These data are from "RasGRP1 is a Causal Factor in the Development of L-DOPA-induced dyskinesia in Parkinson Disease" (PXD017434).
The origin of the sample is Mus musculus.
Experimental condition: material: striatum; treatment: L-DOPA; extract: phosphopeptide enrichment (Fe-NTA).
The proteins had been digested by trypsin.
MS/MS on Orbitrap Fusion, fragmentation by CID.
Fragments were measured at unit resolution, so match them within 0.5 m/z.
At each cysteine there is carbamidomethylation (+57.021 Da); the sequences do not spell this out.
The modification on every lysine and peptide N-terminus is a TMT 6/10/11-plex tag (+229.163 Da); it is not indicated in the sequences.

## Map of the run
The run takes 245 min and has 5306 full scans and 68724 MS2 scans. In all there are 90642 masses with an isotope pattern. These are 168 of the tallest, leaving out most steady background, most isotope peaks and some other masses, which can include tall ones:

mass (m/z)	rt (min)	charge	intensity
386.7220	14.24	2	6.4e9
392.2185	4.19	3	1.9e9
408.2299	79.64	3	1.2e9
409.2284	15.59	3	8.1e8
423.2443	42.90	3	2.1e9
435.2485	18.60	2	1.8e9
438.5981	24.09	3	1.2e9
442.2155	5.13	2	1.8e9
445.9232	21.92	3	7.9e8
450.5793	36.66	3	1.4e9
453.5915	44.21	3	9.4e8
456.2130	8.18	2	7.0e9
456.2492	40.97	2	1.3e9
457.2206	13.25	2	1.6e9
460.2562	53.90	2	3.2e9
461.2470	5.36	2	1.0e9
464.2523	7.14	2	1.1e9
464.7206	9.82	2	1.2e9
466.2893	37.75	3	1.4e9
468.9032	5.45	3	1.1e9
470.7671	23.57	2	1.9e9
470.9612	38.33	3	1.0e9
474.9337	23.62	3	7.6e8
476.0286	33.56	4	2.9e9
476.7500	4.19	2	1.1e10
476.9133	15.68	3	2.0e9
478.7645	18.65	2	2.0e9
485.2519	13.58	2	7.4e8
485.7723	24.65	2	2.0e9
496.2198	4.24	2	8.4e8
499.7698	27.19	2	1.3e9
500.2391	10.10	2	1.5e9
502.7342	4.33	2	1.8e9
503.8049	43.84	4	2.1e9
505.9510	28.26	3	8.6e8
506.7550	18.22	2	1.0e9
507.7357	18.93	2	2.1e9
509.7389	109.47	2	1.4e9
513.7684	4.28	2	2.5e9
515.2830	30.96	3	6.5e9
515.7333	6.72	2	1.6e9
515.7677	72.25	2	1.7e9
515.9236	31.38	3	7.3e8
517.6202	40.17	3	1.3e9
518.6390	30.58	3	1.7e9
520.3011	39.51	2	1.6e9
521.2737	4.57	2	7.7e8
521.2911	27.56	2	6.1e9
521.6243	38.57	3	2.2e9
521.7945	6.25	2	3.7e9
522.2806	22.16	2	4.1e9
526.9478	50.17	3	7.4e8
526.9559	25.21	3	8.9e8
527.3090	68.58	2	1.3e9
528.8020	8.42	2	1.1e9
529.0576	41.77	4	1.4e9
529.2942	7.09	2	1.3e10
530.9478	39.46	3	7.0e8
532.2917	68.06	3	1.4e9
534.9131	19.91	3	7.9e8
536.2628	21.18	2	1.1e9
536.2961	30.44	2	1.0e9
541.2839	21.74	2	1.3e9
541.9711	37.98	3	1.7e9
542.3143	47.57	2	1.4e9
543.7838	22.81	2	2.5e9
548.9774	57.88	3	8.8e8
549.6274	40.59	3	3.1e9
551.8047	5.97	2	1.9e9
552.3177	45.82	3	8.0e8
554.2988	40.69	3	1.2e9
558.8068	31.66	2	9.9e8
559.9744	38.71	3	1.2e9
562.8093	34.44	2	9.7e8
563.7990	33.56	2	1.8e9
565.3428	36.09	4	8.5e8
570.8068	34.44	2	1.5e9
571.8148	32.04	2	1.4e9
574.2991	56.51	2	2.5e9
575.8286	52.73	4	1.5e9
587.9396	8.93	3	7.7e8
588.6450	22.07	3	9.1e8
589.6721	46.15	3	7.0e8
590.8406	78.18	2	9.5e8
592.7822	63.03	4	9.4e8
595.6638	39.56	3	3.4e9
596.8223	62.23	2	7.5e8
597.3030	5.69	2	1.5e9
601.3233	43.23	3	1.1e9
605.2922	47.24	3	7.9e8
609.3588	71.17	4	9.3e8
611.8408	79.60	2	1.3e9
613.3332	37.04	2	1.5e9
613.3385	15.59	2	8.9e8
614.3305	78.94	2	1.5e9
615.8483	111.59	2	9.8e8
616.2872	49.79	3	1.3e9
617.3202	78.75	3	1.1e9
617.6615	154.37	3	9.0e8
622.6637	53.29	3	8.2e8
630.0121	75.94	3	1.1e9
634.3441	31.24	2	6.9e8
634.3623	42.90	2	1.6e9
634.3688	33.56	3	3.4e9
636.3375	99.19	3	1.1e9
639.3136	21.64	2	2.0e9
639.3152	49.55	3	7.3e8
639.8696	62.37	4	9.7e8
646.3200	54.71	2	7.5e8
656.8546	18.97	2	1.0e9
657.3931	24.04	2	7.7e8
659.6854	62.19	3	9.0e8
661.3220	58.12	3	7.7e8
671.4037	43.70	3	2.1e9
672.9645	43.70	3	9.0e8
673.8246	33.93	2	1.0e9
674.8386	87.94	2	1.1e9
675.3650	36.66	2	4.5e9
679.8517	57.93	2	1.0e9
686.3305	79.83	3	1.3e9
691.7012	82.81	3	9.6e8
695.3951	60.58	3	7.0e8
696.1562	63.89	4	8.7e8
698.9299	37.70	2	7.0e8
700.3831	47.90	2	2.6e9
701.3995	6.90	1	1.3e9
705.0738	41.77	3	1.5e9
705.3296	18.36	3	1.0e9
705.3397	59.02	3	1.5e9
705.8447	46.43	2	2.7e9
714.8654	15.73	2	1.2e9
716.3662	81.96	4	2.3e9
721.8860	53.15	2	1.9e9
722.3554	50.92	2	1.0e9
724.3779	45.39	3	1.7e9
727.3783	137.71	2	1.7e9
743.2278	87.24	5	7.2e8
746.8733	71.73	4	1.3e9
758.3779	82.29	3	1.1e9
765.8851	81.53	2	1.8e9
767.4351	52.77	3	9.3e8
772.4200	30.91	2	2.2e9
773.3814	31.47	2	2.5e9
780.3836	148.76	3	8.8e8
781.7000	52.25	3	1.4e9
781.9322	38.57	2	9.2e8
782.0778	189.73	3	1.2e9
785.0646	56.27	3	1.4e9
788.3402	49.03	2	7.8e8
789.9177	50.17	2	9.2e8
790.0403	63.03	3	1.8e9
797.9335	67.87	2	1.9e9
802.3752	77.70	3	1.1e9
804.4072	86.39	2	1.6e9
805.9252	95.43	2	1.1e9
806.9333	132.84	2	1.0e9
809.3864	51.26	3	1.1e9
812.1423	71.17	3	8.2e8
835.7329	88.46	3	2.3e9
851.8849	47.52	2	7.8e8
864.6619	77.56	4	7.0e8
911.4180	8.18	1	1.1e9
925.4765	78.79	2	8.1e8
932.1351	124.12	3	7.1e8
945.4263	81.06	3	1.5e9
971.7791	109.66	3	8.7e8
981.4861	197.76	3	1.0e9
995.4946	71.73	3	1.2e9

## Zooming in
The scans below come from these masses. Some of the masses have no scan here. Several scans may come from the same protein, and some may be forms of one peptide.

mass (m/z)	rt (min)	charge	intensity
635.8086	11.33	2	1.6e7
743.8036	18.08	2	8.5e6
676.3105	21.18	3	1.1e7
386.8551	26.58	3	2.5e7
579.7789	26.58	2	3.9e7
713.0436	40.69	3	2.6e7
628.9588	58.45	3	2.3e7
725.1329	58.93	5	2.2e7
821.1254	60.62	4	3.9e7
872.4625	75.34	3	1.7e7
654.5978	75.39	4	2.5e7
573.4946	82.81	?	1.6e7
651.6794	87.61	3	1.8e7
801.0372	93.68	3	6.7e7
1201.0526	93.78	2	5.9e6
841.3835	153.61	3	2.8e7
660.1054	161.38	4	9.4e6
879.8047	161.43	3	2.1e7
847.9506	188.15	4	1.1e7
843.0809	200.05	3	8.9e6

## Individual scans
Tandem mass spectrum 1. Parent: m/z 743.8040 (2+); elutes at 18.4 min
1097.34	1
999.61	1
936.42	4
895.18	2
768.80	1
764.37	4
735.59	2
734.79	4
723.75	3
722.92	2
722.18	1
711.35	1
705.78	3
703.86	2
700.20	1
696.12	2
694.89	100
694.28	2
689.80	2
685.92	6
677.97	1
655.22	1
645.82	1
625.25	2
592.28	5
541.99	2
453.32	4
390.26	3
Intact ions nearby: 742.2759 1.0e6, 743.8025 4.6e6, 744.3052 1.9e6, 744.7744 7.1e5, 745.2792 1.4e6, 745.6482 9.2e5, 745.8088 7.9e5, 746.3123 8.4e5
Likeliest peptide: PGS(ph)GDGDSDQSR
Match confidence: 0.65
Next best: another sequence or form, 0.35
Source protein: Voltage-dependent R-type calcium channel subunit alpha-1E (Cacna1e, Q61290), if the peptide is right
Ions assigned: 694.89: p-H3PO4++, 592.28: y(5), 453.32: b(3)-H3PO4, 764.37: y(7), 734.79: p-H2O++, 936.42: y(9), 390.26: y(3), 625.25: b(5)-H3PO4, 999.61: b(9)-H3PO4

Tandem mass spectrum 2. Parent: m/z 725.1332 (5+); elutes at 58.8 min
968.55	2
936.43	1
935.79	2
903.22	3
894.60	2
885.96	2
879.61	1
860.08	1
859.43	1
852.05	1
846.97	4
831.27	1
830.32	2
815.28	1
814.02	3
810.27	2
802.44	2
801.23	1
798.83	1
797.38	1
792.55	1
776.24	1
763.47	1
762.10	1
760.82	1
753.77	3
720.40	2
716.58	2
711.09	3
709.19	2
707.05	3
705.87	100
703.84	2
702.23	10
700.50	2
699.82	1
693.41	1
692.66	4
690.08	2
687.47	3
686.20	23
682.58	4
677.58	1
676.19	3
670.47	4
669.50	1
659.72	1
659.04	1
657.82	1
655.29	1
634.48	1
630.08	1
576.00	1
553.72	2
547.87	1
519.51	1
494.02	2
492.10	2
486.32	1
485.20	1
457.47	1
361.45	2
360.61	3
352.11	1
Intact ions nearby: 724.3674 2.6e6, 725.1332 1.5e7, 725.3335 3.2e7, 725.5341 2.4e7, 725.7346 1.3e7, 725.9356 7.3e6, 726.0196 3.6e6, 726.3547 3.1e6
Likeliest peptide: S(ph)ASQERSLDEGVS(ph)VEGEKEHEPHSSHR
Match confidence: 0.25
Next best: SAS(ph)QERSLDEGVS(ph)VEGEKEHEPHSSHR, 0.20; SASQERS(ph)LDEGVS(ph)VEGEKEHEPHSSHR, 0.10; S(ph)ASQERS(ph)LDEGVSVEGEKEHEPHSSHR, 0.10; another sequence or form, 0.35
Source protein: Voltage-dependent R-type calcium channel subunit alpha-1E (Cacna1e, Q61290), if the peptide is right
Ions assigned (first sequence): 705.87: p-H3PO4^5, 686.20: b(11)-H3PO4++, 702.23: y(6)-H2O, 894.60: y(13)++

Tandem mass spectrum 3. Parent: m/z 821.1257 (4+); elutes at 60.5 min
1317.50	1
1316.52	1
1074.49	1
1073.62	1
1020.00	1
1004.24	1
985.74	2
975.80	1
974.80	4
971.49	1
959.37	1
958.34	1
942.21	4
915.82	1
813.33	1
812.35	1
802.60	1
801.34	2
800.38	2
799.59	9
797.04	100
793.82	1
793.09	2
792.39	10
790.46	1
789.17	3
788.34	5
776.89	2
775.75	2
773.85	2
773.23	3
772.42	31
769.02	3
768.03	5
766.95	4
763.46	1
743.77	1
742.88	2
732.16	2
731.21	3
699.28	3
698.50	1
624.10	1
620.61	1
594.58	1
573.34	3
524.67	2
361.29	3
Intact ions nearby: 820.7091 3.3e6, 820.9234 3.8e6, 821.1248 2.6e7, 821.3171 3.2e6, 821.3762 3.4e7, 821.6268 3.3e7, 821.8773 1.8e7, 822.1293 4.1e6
Likeliest peptide: AVEEQGDDQDS(ph)EKS(ph)KPAGSDGER
Match confidence: 0.75
Next best: another sequence or form, 0.25
Source protein: Heterogeneous nuclear ribonucleoprotein U-like protein 2 (Hnrnpul2, Q00PI9), if the peptide is right
Ions assigned: 797.04: p-H3PO4++++, 799.59: b(15)-H3PO4+++, 788.34: y(8), 361.29: y(3), 789.17: y(8) isotope, 573.34: y(9)++

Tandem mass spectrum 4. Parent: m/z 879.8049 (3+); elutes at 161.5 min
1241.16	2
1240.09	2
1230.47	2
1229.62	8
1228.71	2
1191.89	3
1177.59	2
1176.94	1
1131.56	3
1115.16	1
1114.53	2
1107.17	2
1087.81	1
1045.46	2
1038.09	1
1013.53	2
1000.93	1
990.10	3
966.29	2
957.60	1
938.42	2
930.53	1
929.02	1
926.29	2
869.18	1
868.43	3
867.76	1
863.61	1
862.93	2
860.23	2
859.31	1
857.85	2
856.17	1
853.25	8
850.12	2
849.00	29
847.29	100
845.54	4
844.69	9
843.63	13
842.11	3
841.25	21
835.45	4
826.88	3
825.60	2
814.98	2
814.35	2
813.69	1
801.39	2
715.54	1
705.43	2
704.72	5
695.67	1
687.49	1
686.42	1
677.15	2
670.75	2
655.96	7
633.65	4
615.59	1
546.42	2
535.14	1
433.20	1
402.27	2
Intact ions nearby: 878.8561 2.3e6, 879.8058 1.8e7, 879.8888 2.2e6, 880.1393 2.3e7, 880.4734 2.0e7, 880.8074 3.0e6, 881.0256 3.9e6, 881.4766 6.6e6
Likeliest peptide: GDIGGLTSALDNQRS(ph)PLSLGK
Match confidence: 0.90
Next best: GDIGGLTSALDNQRSPLS(ph)LGK, 0.10
Source protein: Voltage-dependent R-type calcium channel subunit alpha-1E (Cacna1e, Q61290)
Ions assigned (first sequence): 847.29: p-H3PO4+++, 849.00: b(15)-H3PO4++ or y(14)-H3PO4++, 843.63: y(6) or b(7), 1229.62: b(11), 655.96: y(10)-H3PO4++, 633.65: y(4), 1131.56: b(20)++, 670.75: y(16)+++, 1230.47: b(11) isotope, 546.42: y(3)

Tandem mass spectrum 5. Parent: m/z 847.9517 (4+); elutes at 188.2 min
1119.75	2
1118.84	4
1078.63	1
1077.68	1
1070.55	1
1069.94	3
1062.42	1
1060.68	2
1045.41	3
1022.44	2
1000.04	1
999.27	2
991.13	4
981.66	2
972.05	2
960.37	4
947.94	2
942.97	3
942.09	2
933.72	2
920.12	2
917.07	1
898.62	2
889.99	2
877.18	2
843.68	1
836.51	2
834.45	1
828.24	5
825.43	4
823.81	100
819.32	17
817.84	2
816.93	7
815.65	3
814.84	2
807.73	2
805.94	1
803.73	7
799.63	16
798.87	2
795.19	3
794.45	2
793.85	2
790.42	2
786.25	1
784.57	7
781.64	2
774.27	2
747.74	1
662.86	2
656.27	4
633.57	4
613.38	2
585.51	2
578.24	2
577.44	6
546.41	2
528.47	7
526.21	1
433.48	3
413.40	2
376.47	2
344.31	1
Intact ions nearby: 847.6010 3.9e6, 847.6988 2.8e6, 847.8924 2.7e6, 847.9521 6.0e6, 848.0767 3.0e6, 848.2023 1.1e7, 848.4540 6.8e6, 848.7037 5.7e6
Likeliest peptide: GGS(ph)LKGDIGGLTSALDNQRS(ph)PLSLGK
Match confidence: 0.95
Next best: nothing close
Source protein: Voltage-dependent R-type calcium channel subunit alpha-1E (Cacna1e, Q61290)
Ions assigned: 823.81: p-H3PO4++++, 819.32: y(12)++, 816.93: b(20)-H3PO4+++, 784.57: y(20)+++, 577.44: b(7)++, 828.24: b(14)-H3PO4++, 960.37: y(23)+++, 1118.84: y(19)++, 991.13: b(16)++, 633.57: y(4), 1069.94: y(19)-H3PO4++, 433.48: y(2), 613.38: b(9)-H3PO4++

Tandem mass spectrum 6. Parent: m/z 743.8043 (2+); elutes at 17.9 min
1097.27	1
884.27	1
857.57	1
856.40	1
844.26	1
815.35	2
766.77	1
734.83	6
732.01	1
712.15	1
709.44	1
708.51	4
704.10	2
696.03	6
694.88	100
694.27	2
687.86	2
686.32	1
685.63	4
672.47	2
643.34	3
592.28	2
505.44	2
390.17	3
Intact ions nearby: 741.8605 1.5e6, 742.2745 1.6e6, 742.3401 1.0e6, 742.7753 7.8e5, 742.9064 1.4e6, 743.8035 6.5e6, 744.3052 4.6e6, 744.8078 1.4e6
Likeliest peptide: PGSGDGDS(ph)DQSR
Match confidence: 0.60
Next best: another sequence or form, 0.40
Source protein: Voltage-dependent R-type calcium channel subunit alpha-1E (Cacna1e, Q61290), if the peptide is right
Ions assigned: 694.88: p-H3PO4++, 734.83: p-H2O++, 390.17: y(3), 643.34: b(5), 815.35: b(7)

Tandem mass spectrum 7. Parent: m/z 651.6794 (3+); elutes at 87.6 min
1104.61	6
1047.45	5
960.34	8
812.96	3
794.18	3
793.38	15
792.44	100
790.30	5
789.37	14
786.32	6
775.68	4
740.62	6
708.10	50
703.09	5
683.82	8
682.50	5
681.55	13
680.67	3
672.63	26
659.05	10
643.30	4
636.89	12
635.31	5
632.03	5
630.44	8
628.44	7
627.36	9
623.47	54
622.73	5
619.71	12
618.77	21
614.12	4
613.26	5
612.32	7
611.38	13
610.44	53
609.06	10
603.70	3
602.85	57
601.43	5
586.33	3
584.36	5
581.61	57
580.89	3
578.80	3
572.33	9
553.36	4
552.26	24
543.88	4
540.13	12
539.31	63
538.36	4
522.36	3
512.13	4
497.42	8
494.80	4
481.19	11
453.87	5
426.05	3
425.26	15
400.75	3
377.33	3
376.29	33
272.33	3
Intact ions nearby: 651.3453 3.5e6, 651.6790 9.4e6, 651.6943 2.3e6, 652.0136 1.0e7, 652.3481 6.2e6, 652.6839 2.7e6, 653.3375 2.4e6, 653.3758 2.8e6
Likeliest peptide: QGT(ph)PVPASGPAAAYK
Match confidence: 0.98
Next best: nothing close
Source protein: Voltage-dependent R-type calcium channel subunit alpha-1E (Cacna1e, Q61290)
Ions assigned: 792.44: b(5), 539.31: y(2), 581.61: y(10)++, 623.47: b(12)-H3PO4++, 610.44: y(3), 708.10: b(13)++, 376.29: y(1), 672.63: b(12)++, 552.26: b(10)-H3PO4++, 425.26: y(6)++, 793.38: b(5) isotope, 789.37: b(14)++ or y(14)-H2O++, 681.55: y(4), 611.38: y(3) isotope, 636.89: b(11)++, 540.13: y(2) isotope, 481.19: b(7)++, 659.05: b(13)-H3PO4++, 572.33: y(10)-H2O++, 497.42: y(8)++, 1104.61: b(9), 740.62: b(14)-H3PO4++, 453.87: y(7)++, 682.50: y(4) isotope, 601.43: b(10)++, 377.33: y(1) isotope, 522.36: y(2)-NH3

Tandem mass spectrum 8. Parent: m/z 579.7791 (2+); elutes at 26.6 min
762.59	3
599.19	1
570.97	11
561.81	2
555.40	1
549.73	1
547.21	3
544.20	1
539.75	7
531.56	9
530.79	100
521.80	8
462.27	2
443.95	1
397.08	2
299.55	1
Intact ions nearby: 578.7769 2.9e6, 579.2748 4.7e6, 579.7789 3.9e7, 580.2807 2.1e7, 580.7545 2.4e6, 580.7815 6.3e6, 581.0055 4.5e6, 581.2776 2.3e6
Likeliest peptide: S(ph)YHSSLR
Match confidence: 0.95
Next best: nothing close
Source protein: Voltage-dependent R-type calcium channel subunit alpha-1E (Cacna1e, Q61290)
Ions assigned: 530.79: p-H3PO4++, 570.97: p-H2O++, 762.59: y(6), 462.27: b(2)-H3PO4, 599.19: b(3)-H3PO4

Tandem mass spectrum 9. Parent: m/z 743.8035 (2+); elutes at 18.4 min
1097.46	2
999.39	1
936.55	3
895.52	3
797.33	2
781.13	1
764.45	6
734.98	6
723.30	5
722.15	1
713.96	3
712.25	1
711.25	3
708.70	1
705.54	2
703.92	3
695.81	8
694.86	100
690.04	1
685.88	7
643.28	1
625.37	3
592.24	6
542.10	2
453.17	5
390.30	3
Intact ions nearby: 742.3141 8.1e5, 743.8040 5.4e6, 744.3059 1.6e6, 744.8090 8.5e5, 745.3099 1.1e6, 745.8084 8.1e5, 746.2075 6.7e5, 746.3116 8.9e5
Likeliest peptide: PGS(ph)GDGDSDQSR
Match confidence: 0.85
Next best: another sequence or form, 0.15
Source protein: Voltage-dependent R-type calcium channel subunit alpha-1E (Cacna1e, Q61290)
Ions assigned: 694.86: p-H3PO4++, 734.98: p-H2O++, 592.24: y(5), 764.45: y(7), 723.30: b(5), 453.17: b(3)-H3PO4, 390.30: y(3), 936.55: y(9), 625.37: b(5)-H3PO4, 895.52: b(7), 705.54: b(5)-H2O, 797.33: b(7)-H3PO4, 1097.46: b(9), 999.39: b(9)-H3PO4

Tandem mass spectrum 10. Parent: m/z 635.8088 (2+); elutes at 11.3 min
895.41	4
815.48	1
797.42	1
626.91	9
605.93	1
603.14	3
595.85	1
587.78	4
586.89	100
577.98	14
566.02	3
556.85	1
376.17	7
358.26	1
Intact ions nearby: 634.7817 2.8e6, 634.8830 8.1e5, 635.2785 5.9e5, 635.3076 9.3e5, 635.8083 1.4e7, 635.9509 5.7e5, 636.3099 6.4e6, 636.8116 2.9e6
Likeliest peptide: RNS(ph)LDGGSR
Match confidence: 0.35
Next best: another sequence or form, 0.65
Source protein: Kinesin-like protein KIF1C (Kif1c, O35071), if the peptide is right
Ions assigned: 586.89: p-H3PO4++, 626.91: p-H2O++, 376.17: y(4), 895.41: b(5), 797.42: b(5)-H3PO4

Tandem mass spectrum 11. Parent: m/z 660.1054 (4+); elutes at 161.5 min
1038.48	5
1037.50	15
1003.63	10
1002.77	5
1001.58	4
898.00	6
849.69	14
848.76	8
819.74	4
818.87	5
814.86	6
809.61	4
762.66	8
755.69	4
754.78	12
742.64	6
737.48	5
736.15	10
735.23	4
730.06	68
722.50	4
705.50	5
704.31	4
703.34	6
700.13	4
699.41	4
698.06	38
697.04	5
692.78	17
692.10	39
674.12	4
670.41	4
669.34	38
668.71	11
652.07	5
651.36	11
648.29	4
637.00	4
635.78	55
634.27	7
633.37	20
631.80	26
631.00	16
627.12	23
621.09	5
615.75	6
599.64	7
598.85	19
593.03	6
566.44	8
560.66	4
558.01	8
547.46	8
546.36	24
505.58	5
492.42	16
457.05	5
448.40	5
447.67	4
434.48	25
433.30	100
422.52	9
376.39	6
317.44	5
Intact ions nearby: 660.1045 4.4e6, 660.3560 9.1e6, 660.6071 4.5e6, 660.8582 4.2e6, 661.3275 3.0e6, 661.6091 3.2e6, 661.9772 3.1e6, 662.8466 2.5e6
Against scan 5, the neutral mass is about 751.39 Da lighter. Shared peaks include that scan's y(2), y(4) and y(12)++.
Likeliest peptide: GDIGGLTSALDNQRS(ph)PLSLGK
Match confidence: 0.85
Next best: GDIGGLT(ph)SALDNQRSPLSLGK, 0.05
Source protein: Voltage-dependent R-type calcium channel subunit alpha-1E (Cacna1e, Q61290)
Ions assigned (first sequence): 433.30: y(2), 635.78: p-H3PO4++++, 434.48: y(2) isotope, 546.36: y(3), 633.37: y(4), 1037.50: b(18)-H2O++, 422.52: y(6)++ or b(7)++, 558.01: b(10)++, 762.66: y(11)++, 547.46: y(3) isotope, 634.27: y(4) isotope, 376.39: y(1), 818.87: y(12)++, 1001.58: b(9)

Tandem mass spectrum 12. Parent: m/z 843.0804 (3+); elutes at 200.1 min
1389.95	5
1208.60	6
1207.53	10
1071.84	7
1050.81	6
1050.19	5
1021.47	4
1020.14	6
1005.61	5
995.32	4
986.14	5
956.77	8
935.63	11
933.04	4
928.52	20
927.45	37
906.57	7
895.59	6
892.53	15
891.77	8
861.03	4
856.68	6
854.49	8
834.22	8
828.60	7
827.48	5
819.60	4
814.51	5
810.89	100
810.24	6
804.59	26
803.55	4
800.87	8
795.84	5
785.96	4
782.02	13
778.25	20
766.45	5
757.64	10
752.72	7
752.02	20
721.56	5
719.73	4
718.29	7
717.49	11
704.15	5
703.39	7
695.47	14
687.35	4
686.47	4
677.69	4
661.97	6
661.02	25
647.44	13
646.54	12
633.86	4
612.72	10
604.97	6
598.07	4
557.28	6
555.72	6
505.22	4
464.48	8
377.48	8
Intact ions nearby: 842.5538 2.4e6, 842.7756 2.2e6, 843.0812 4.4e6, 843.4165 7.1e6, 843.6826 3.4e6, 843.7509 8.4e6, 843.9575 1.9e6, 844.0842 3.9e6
Likeliest peptide: EPTPSIAS(ph)DIS(ph)LPIATQELR
Match confidence: 0.35
Next best: EPTPS(ph)IASDIS(ph)LPIATQELR, 0.30; EPT(ph)PSIASDIS(ph)LPIATQELR, 0.15; EPTPS(ph)IAS(ph)DISLPIATQELR, 0.05
Source protein: Extended synaptotagmin-2 (Esyt2, Q3TZZ7)
Ions assigned (first sequence): 810.89: p-H3PO4+++, 927.45: y(8), 661.02: y(11)++ or b(10)++, 928.52: y(8) isotope, 752.02: b(12)-H3PO4++, 892.53: b(15)-H3PO4++, 695.47: b(11)-H3PO4++, 646.54: y(5), 717.49: y(6), 1207.53: b(9) or y(10), 854.49: b(6), 557.28: b(3), 986.14: y(17)++

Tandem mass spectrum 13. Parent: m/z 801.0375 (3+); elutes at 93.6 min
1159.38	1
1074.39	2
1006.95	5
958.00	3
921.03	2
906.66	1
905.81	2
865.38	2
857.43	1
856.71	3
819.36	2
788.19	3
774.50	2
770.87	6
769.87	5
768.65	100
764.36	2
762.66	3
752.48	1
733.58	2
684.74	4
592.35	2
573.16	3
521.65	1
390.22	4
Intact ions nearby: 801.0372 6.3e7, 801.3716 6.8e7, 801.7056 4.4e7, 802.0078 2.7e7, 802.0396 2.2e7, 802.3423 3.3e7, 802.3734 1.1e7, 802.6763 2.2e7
Likeliest peptide: FGEAVVVGRPGS(ph)GDGDSDQSR
Match confidence: 0.90
Next best: nothing close
Source protein: Voltage-dependent R-type calcium channel subunit alpha-1E (Cacna1e, Q61290)
Ions assigned: 768.65: p-H3PO4+++, 770.87: b(14)-H3PO4++, 390.22: y(3), 684.74: b(12)-H3PO4++, 573.16: b(9)++, 856.71: b(16)-H3PO4++, 592.35: y(5), 905.81: b(16)++

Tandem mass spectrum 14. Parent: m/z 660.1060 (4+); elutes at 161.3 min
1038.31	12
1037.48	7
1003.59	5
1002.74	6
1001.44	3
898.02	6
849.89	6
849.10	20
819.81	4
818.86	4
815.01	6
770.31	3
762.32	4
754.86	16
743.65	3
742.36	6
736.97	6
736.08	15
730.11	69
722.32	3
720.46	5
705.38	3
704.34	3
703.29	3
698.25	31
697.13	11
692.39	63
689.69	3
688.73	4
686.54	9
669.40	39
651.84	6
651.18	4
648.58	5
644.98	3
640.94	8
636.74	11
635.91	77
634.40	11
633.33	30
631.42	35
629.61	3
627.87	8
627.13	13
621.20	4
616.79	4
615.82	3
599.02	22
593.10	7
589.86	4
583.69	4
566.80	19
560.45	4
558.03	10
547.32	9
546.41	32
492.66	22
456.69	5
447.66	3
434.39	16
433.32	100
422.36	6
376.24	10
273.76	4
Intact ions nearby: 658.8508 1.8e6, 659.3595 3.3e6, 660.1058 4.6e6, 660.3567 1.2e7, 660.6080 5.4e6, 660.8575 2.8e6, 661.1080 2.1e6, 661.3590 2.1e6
The same precursor as scan 11 and at about the same time. Recurring here: scan 11's b(9), b(10)++, y(1), y(2), y(3) and y(4).
Likeliest peptide: GDIGGLTSALDNQRS(ph)PLSLGK
Match confidence: 0.95
Next best: nothing close
Source protein: Voltage-dependent R-type calcium channel subunit alpha-1E (Cacna1e, Q61290)
Ions assigned: 433.32: y(2), 635.91: p-H3PO4++++, 546.41: y(3), 633.33: y(4), 599.02: y(9)-H3PO4++ or y(14)+++, 849.10: b(15)-H3PO4++ or y(14)-H3PO4++, 434.39: y(2) isotope, 634.40: y(4) isotope, 558.03: b(10)++, 376.24: y(1), 547.32: y(3) isotope, 742.36: b(6), 1001.44: b(9)

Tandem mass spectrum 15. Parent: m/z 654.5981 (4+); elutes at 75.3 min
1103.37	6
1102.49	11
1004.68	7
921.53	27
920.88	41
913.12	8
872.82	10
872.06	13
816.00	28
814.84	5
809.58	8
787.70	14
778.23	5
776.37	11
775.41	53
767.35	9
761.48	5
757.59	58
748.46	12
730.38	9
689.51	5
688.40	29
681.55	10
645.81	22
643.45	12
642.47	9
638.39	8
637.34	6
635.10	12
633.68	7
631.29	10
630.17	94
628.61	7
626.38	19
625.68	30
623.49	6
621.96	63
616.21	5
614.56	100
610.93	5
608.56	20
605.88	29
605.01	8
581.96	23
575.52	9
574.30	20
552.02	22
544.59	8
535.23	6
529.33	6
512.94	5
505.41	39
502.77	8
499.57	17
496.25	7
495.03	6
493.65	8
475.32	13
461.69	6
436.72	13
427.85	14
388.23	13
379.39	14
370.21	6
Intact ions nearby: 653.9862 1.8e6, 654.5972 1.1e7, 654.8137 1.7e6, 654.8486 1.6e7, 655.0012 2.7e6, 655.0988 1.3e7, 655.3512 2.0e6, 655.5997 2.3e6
Likeliest peptide: ASSVNSPLGNKPQTLS(ph)PSHR
Match confidence: 0.90
Next best: ASSVNSPLGNKPQTLSPS(ph)HR, 0.05
Source protein: Zinc finger C2HC domain-containing protein 1A (Zc2hc1a, Q8BJH1)
Ions assigned (first sequence): 614.56: y(14)+++, 630.17: p-H3PO4++++, 757.59: b(11)++, 775.41: b(6), 920.88: y(14)++ or b(14)++, 688.40: b(5), 816.00: y(12)++, 574.30: b(4), 787.70: y(11)++, 388.23: b(2), 475.32: b(3), 748.46: b(11)-H2O++, 1102.49: y(9), 776.37: y(6), 681.55: y(10)-H3PO4++ or y(16)+++, 730.38: y(10)++, 544.59: y(12)+++, 496.25: y(4), 1103.37: y(9) isotope, 370.21: b(2)-H2O, 689.51: b(5) isotope

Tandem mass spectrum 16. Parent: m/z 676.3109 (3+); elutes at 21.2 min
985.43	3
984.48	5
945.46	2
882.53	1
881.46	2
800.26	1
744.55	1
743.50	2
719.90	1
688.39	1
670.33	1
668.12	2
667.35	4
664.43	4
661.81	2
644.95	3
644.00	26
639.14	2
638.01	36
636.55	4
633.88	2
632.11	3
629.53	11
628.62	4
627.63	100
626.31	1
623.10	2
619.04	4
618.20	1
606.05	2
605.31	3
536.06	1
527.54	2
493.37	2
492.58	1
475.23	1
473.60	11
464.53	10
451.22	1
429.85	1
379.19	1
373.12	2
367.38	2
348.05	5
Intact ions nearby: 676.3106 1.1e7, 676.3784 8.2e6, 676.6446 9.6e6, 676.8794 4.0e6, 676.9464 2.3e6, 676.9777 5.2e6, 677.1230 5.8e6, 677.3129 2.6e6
Likeliest peptide: HPSHS(ph)TSPSGPGDEVAR
Match confidence: 0.55
Next best: HPSHSTS(ph)PSGPGDEVAR, 0.20; HPS(ph)HSTSPSGPGDEVAR, 0.15; HPSHST(ph)SPSGPGDEVAR, 0.10
Source protein: Arfaptin-2 (Arfip2, Q8K221)
Ions assigned (first sequence): 644.00: p-H3PO4+++, 629.53: y(6)-NH3, 473.60: b(7)-H3PO4++, 464.53: b(2), 984.48: y(10), 985.43: y(10) isotope, 605.31: b(9)-H2O++, 743.50: y(7), 744.55: y(7) isotope

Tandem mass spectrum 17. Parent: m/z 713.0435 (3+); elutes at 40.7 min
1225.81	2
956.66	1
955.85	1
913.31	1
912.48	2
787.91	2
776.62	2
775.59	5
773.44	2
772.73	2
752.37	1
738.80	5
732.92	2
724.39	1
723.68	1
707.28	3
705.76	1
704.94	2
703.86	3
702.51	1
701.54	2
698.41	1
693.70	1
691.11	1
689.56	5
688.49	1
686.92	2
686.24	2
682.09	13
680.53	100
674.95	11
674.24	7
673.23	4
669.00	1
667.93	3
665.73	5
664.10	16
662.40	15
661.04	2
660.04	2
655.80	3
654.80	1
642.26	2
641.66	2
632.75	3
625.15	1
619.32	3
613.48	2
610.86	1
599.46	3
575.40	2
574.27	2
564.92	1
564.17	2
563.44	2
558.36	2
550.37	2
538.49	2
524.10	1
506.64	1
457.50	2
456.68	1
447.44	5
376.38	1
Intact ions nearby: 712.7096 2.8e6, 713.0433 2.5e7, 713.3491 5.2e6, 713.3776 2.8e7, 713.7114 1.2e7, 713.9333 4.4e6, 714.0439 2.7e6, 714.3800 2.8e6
Likeliest peptide: RTS(ph)TQENVHLSQAK
Match confidence: 0.40
Next best: RT(ph)STQENVHLSQAK, 0.35; RTST(ph)QENVHLSQAK, 0.20
Source protein: Membrane-bound glycerophospholipid O-acyltransferase 2 (Mboat2, Q8R3I2)
Ions assigned (first sequence): 680.53: p-H3PO4+++, 662.40: y(4), 682.09: b(9)++, 775.59: y(5), 689.56: b(10)-H3PO4++, 447.44: y(2), 632.75: b(9)-H3PO4++, 707.28: p-H2O+++, 613.48: b(8)++, 912.48: y(6), 575.40: y(3), 776.62: y(5) isotope, 913.31: y(6) isotope

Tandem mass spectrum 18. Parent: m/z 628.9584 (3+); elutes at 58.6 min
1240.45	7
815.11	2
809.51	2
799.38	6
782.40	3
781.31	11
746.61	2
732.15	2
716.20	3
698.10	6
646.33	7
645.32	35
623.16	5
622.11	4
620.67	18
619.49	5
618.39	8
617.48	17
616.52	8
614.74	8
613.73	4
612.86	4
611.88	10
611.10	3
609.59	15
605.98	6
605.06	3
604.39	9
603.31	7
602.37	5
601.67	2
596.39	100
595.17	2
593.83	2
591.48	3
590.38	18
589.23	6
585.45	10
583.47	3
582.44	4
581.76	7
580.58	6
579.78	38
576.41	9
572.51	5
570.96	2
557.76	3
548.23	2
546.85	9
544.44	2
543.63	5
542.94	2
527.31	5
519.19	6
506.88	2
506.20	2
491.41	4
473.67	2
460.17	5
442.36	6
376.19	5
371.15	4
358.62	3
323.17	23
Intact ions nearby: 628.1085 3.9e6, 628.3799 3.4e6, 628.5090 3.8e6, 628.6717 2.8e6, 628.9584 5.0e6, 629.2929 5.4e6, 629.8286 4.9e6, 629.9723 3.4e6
Likeliest peptide: SGDET(ph)PGSEAPGDK
Match confidence: 0.75
Next best: S(ph)GDETPGSEAPGDK, 0.15
Source protein: Heterogeneous nuclear ribonucleoprotein U-like protein 2 (Hnrnpul2, Q00PI9)
Ions assigned (first sequence): 596.39: p-H3PO4+++, 645.32: y(4), 323.17: y(4)++, 590.38: a(4), 620.67: b(10)++ or b(11)-H3PO4++, 781.31: b(5)-H2O, 611.88: b(10)-H2O++, 585.45: b(9)++ or y(10)-H3PO4++, 576.41: b(9)-H2O++, 1240.45: b(10), 646.33: y(4) isotope, 799.38: b(5), 376.19: y(1), 491.41: y(2), 782.40: b(5)-H2O isotope, 548.23: y(3)

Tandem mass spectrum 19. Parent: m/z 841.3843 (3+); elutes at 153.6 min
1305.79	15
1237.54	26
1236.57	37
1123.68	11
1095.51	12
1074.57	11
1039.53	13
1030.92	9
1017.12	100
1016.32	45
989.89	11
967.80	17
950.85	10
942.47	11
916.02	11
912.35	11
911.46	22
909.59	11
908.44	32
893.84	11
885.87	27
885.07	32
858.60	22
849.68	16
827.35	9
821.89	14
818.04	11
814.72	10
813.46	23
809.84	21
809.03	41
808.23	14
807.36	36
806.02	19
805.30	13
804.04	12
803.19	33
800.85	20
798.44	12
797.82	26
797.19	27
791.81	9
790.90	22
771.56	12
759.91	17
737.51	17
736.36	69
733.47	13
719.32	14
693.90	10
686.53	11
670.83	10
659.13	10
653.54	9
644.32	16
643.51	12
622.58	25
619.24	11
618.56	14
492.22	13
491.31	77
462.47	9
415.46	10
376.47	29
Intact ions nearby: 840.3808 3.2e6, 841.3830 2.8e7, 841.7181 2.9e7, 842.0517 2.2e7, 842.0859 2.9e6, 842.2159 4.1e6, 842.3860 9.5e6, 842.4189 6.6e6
Likeliest peptide: GIS(ph)QSEPDLSCMTANMDK
Match confidence: 0.60
Next best: GISQS(ph)EPDLSCMTANMDK, 0.40
Source protein: Voltage-dependent R-type calcium channel subunit alpha-1E (Cacna1e, Q61290)
Ions assigned (first sequence): 491.31: y(2), 736.36: y(4), 1016.32: b(16)++, 809.03: p-H3PO4+++, 1236.57: b(9), 807.36: y(5), 885.07: b(14)-H2O++, 908.44: y(6), 1237.54: b(9) isotope, 813.46: b(6)-H3PO4, 911.46: b(6), 858.60: b(13)++, 737.51: y(4) isotope, 808.23: y(5) isotope, 719.32: y(4)-NH3, 1039.53: y(7), 733.47: b(11)-H2O++, 492.22: y(2) isotope, 1095.51: a(8), 909.59: y(6) isotope, 893.84: b(14)++, 912.35: b(6) isotope, 950.85: b(15)++

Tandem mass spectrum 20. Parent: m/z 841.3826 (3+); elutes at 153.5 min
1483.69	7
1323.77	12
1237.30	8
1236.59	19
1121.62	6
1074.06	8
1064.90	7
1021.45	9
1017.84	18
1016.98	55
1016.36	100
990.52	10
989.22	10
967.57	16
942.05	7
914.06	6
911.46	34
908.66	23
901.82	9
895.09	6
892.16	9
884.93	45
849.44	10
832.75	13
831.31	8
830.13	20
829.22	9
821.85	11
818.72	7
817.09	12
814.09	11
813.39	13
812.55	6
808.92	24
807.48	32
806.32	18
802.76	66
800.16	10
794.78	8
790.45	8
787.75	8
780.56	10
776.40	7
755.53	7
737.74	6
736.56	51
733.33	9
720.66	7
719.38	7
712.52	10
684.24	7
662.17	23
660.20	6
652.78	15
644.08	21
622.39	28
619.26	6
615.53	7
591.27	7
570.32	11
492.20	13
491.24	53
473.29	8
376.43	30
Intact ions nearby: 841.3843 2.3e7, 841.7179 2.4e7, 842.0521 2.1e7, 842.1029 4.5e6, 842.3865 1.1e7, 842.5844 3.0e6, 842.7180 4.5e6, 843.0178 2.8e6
Likeliest peptide: GISQS(ph)EPDLSCMTANMDK
Match confidence: 0.50
Next best: GIS(ph)QSEPDLSCMTANMDK, 0.45
Source protein: Voltage-dependent R-type calcium channel subunit alpha-1E (Cacna1e, Q61290)
Ions assigned (first sequence): 1016.36: b(16)++, 491.24: y(2), 736.56: y(4), 884.93: b(14)-H2O++, 911.46: b(6), 807.48: y(5), 376.43: y(1), 622.39: y(3), 808.92: p-H3PO4+++, 908.66: y(6), 662.17: b(10)++, 644.08: y(9)++, 1236.59: b(9), 806.32: y(12)++, 967.57: b(16)-H3PO4++, 813.39: b(6)-H3PO4, 492.20: y(2) isotope, 1323.77: b(10), 849.44: b(13)-H2O++, 990.52: b(7)-H2O, 733.33: b(11)-H2O++, 1021.45: y(7)-H2O, 901.82: b(15)-H3PO4++, 473.29: y(2)-H2O, 1074.06: b(17)++, 790.45: y(5)-NH3, 942.05: b(15)-H2O++, 684.24: b(5)-H3PO4, 1483.69: b(11), 719.38: y(4)-NH3, 1064.90: b(17)-H2O++, 615.53: b(4), 737.74: y(4) isotope

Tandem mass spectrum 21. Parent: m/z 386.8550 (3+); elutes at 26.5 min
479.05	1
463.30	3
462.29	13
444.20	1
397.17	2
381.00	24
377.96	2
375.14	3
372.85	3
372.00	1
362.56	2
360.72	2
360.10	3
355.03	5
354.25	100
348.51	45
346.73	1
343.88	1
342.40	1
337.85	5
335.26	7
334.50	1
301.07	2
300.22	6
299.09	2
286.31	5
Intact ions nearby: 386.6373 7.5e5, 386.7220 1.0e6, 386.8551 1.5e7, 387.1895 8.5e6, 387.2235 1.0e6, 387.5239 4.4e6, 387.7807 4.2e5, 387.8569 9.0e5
Likeliest peptide: S(ph)YHSSLR
Match confidence: 0.60
Next best: SYHS(ph)SLR, 0.15; SY(ph)HSSLR, 0.15
Source protein: Voltage-dependent R-type calcium channel subunit alpha-1E (Cacna1e, Q61290)
Ions assigned (first sequence): 354.25: p-H3PO4+++, 381.00: p-H2O+++, 462.29: y(4) or b(2)-H3PO4, 375.14: y(3), 397.17: b(1)

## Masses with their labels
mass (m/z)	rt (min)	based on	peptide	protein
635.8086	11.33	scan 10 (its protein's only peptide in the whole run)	RNS(ph)LDGGSR (only a guess)	Kif1c, if the peptide is right (rests on one peptide)
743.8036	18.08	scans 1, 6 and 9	PGS(ph)GDGDSDQSR	Cacna1e
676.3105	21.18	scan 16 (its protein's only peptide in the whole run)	HPSHS(ph)TSPSGPGDEVAR (site uncertain)	Arfip2 (rests on one peptide)
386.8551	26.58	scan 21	S(ph)YHSSLR (site uncertain)	Cacna1e
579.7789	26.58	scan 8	S(ph)YHSSLR	Cacna1e
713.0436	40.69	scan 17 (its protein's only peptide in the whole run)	RTS(ph)TQENVHLSQAK (site uncertain)	Mboat2 (rests on one peptide)
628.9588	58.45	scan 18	SGDET(ph)PGSEAPGDK (site uncertain)	Hnrnpul2
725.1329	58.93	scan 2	S(ph)ASQERSLDEGVS(ph)VEGEKEHEPHSSHR (only a guess)	Cacna1e, if the peptide is right
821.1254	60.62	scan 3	AVEEQGDDQDS(ph)EKS(ph)KPAGSDGER (uncertain)	Hnrnpul2, if the peptide is right
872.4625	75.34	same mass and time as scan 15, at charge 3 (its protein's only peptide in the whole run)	ASSVNSPLGNKPQTLS(ph)PSHR (site uncertain)	Zc2hc1a (rests on one peptide)
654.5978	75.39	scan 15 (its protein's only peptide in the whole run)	ASSVNSPLGNKPQTLS(ph)PSHR (site uncertain)	Zc2hc1a (rests on one peptide)
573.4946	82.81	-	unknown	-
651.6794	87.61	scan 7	QGT(ph)PVPASGPAAAYK	Cacna1e
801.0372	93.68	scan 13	FGEAVVVGRPGS(ph)GDGDSDQSR	Cacna1e
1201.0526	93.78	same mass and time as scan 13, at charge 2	FGEAVVVGRPGS(ph)GDGDSDQSR	Cacna1e
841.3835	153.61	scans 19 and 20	GIS(ph)QSEPDLSCMTANMDK (site uncertain)	Cacna1e
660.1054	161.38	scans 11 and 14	GDIGGLTSALDNQRS(ph)PLSLGK	Cacna1e
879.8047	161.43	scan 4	GDIGGLTSALDNQRS(ph)PLSLGK (site uncertain)	Cacna1e
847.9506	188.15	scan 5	GGS(ph)LKGDIGGLTSALDNQRS(ph)PLSLGK	Cacna1e
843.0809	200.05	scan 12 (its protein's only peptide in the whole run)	EPTPSIAS(ph)DIS(ph)LPIATQELR (site uncertain)	Esyt2 (rests on one peptide)

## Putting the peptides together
- Scans 4, 5, 7, 8, 9, 11, 13, 14, 19, 20 and 21: 7 peptides of Voltage-dependent R-type calcium channel subunit alpha-1E (Cacna1e, Q61290). These scans cover residues 4-24, 27-41, 854-879, 1047-1064 and 2013-2019 of its 2272 residues. Scans 1, 2 and 6 may belong here too.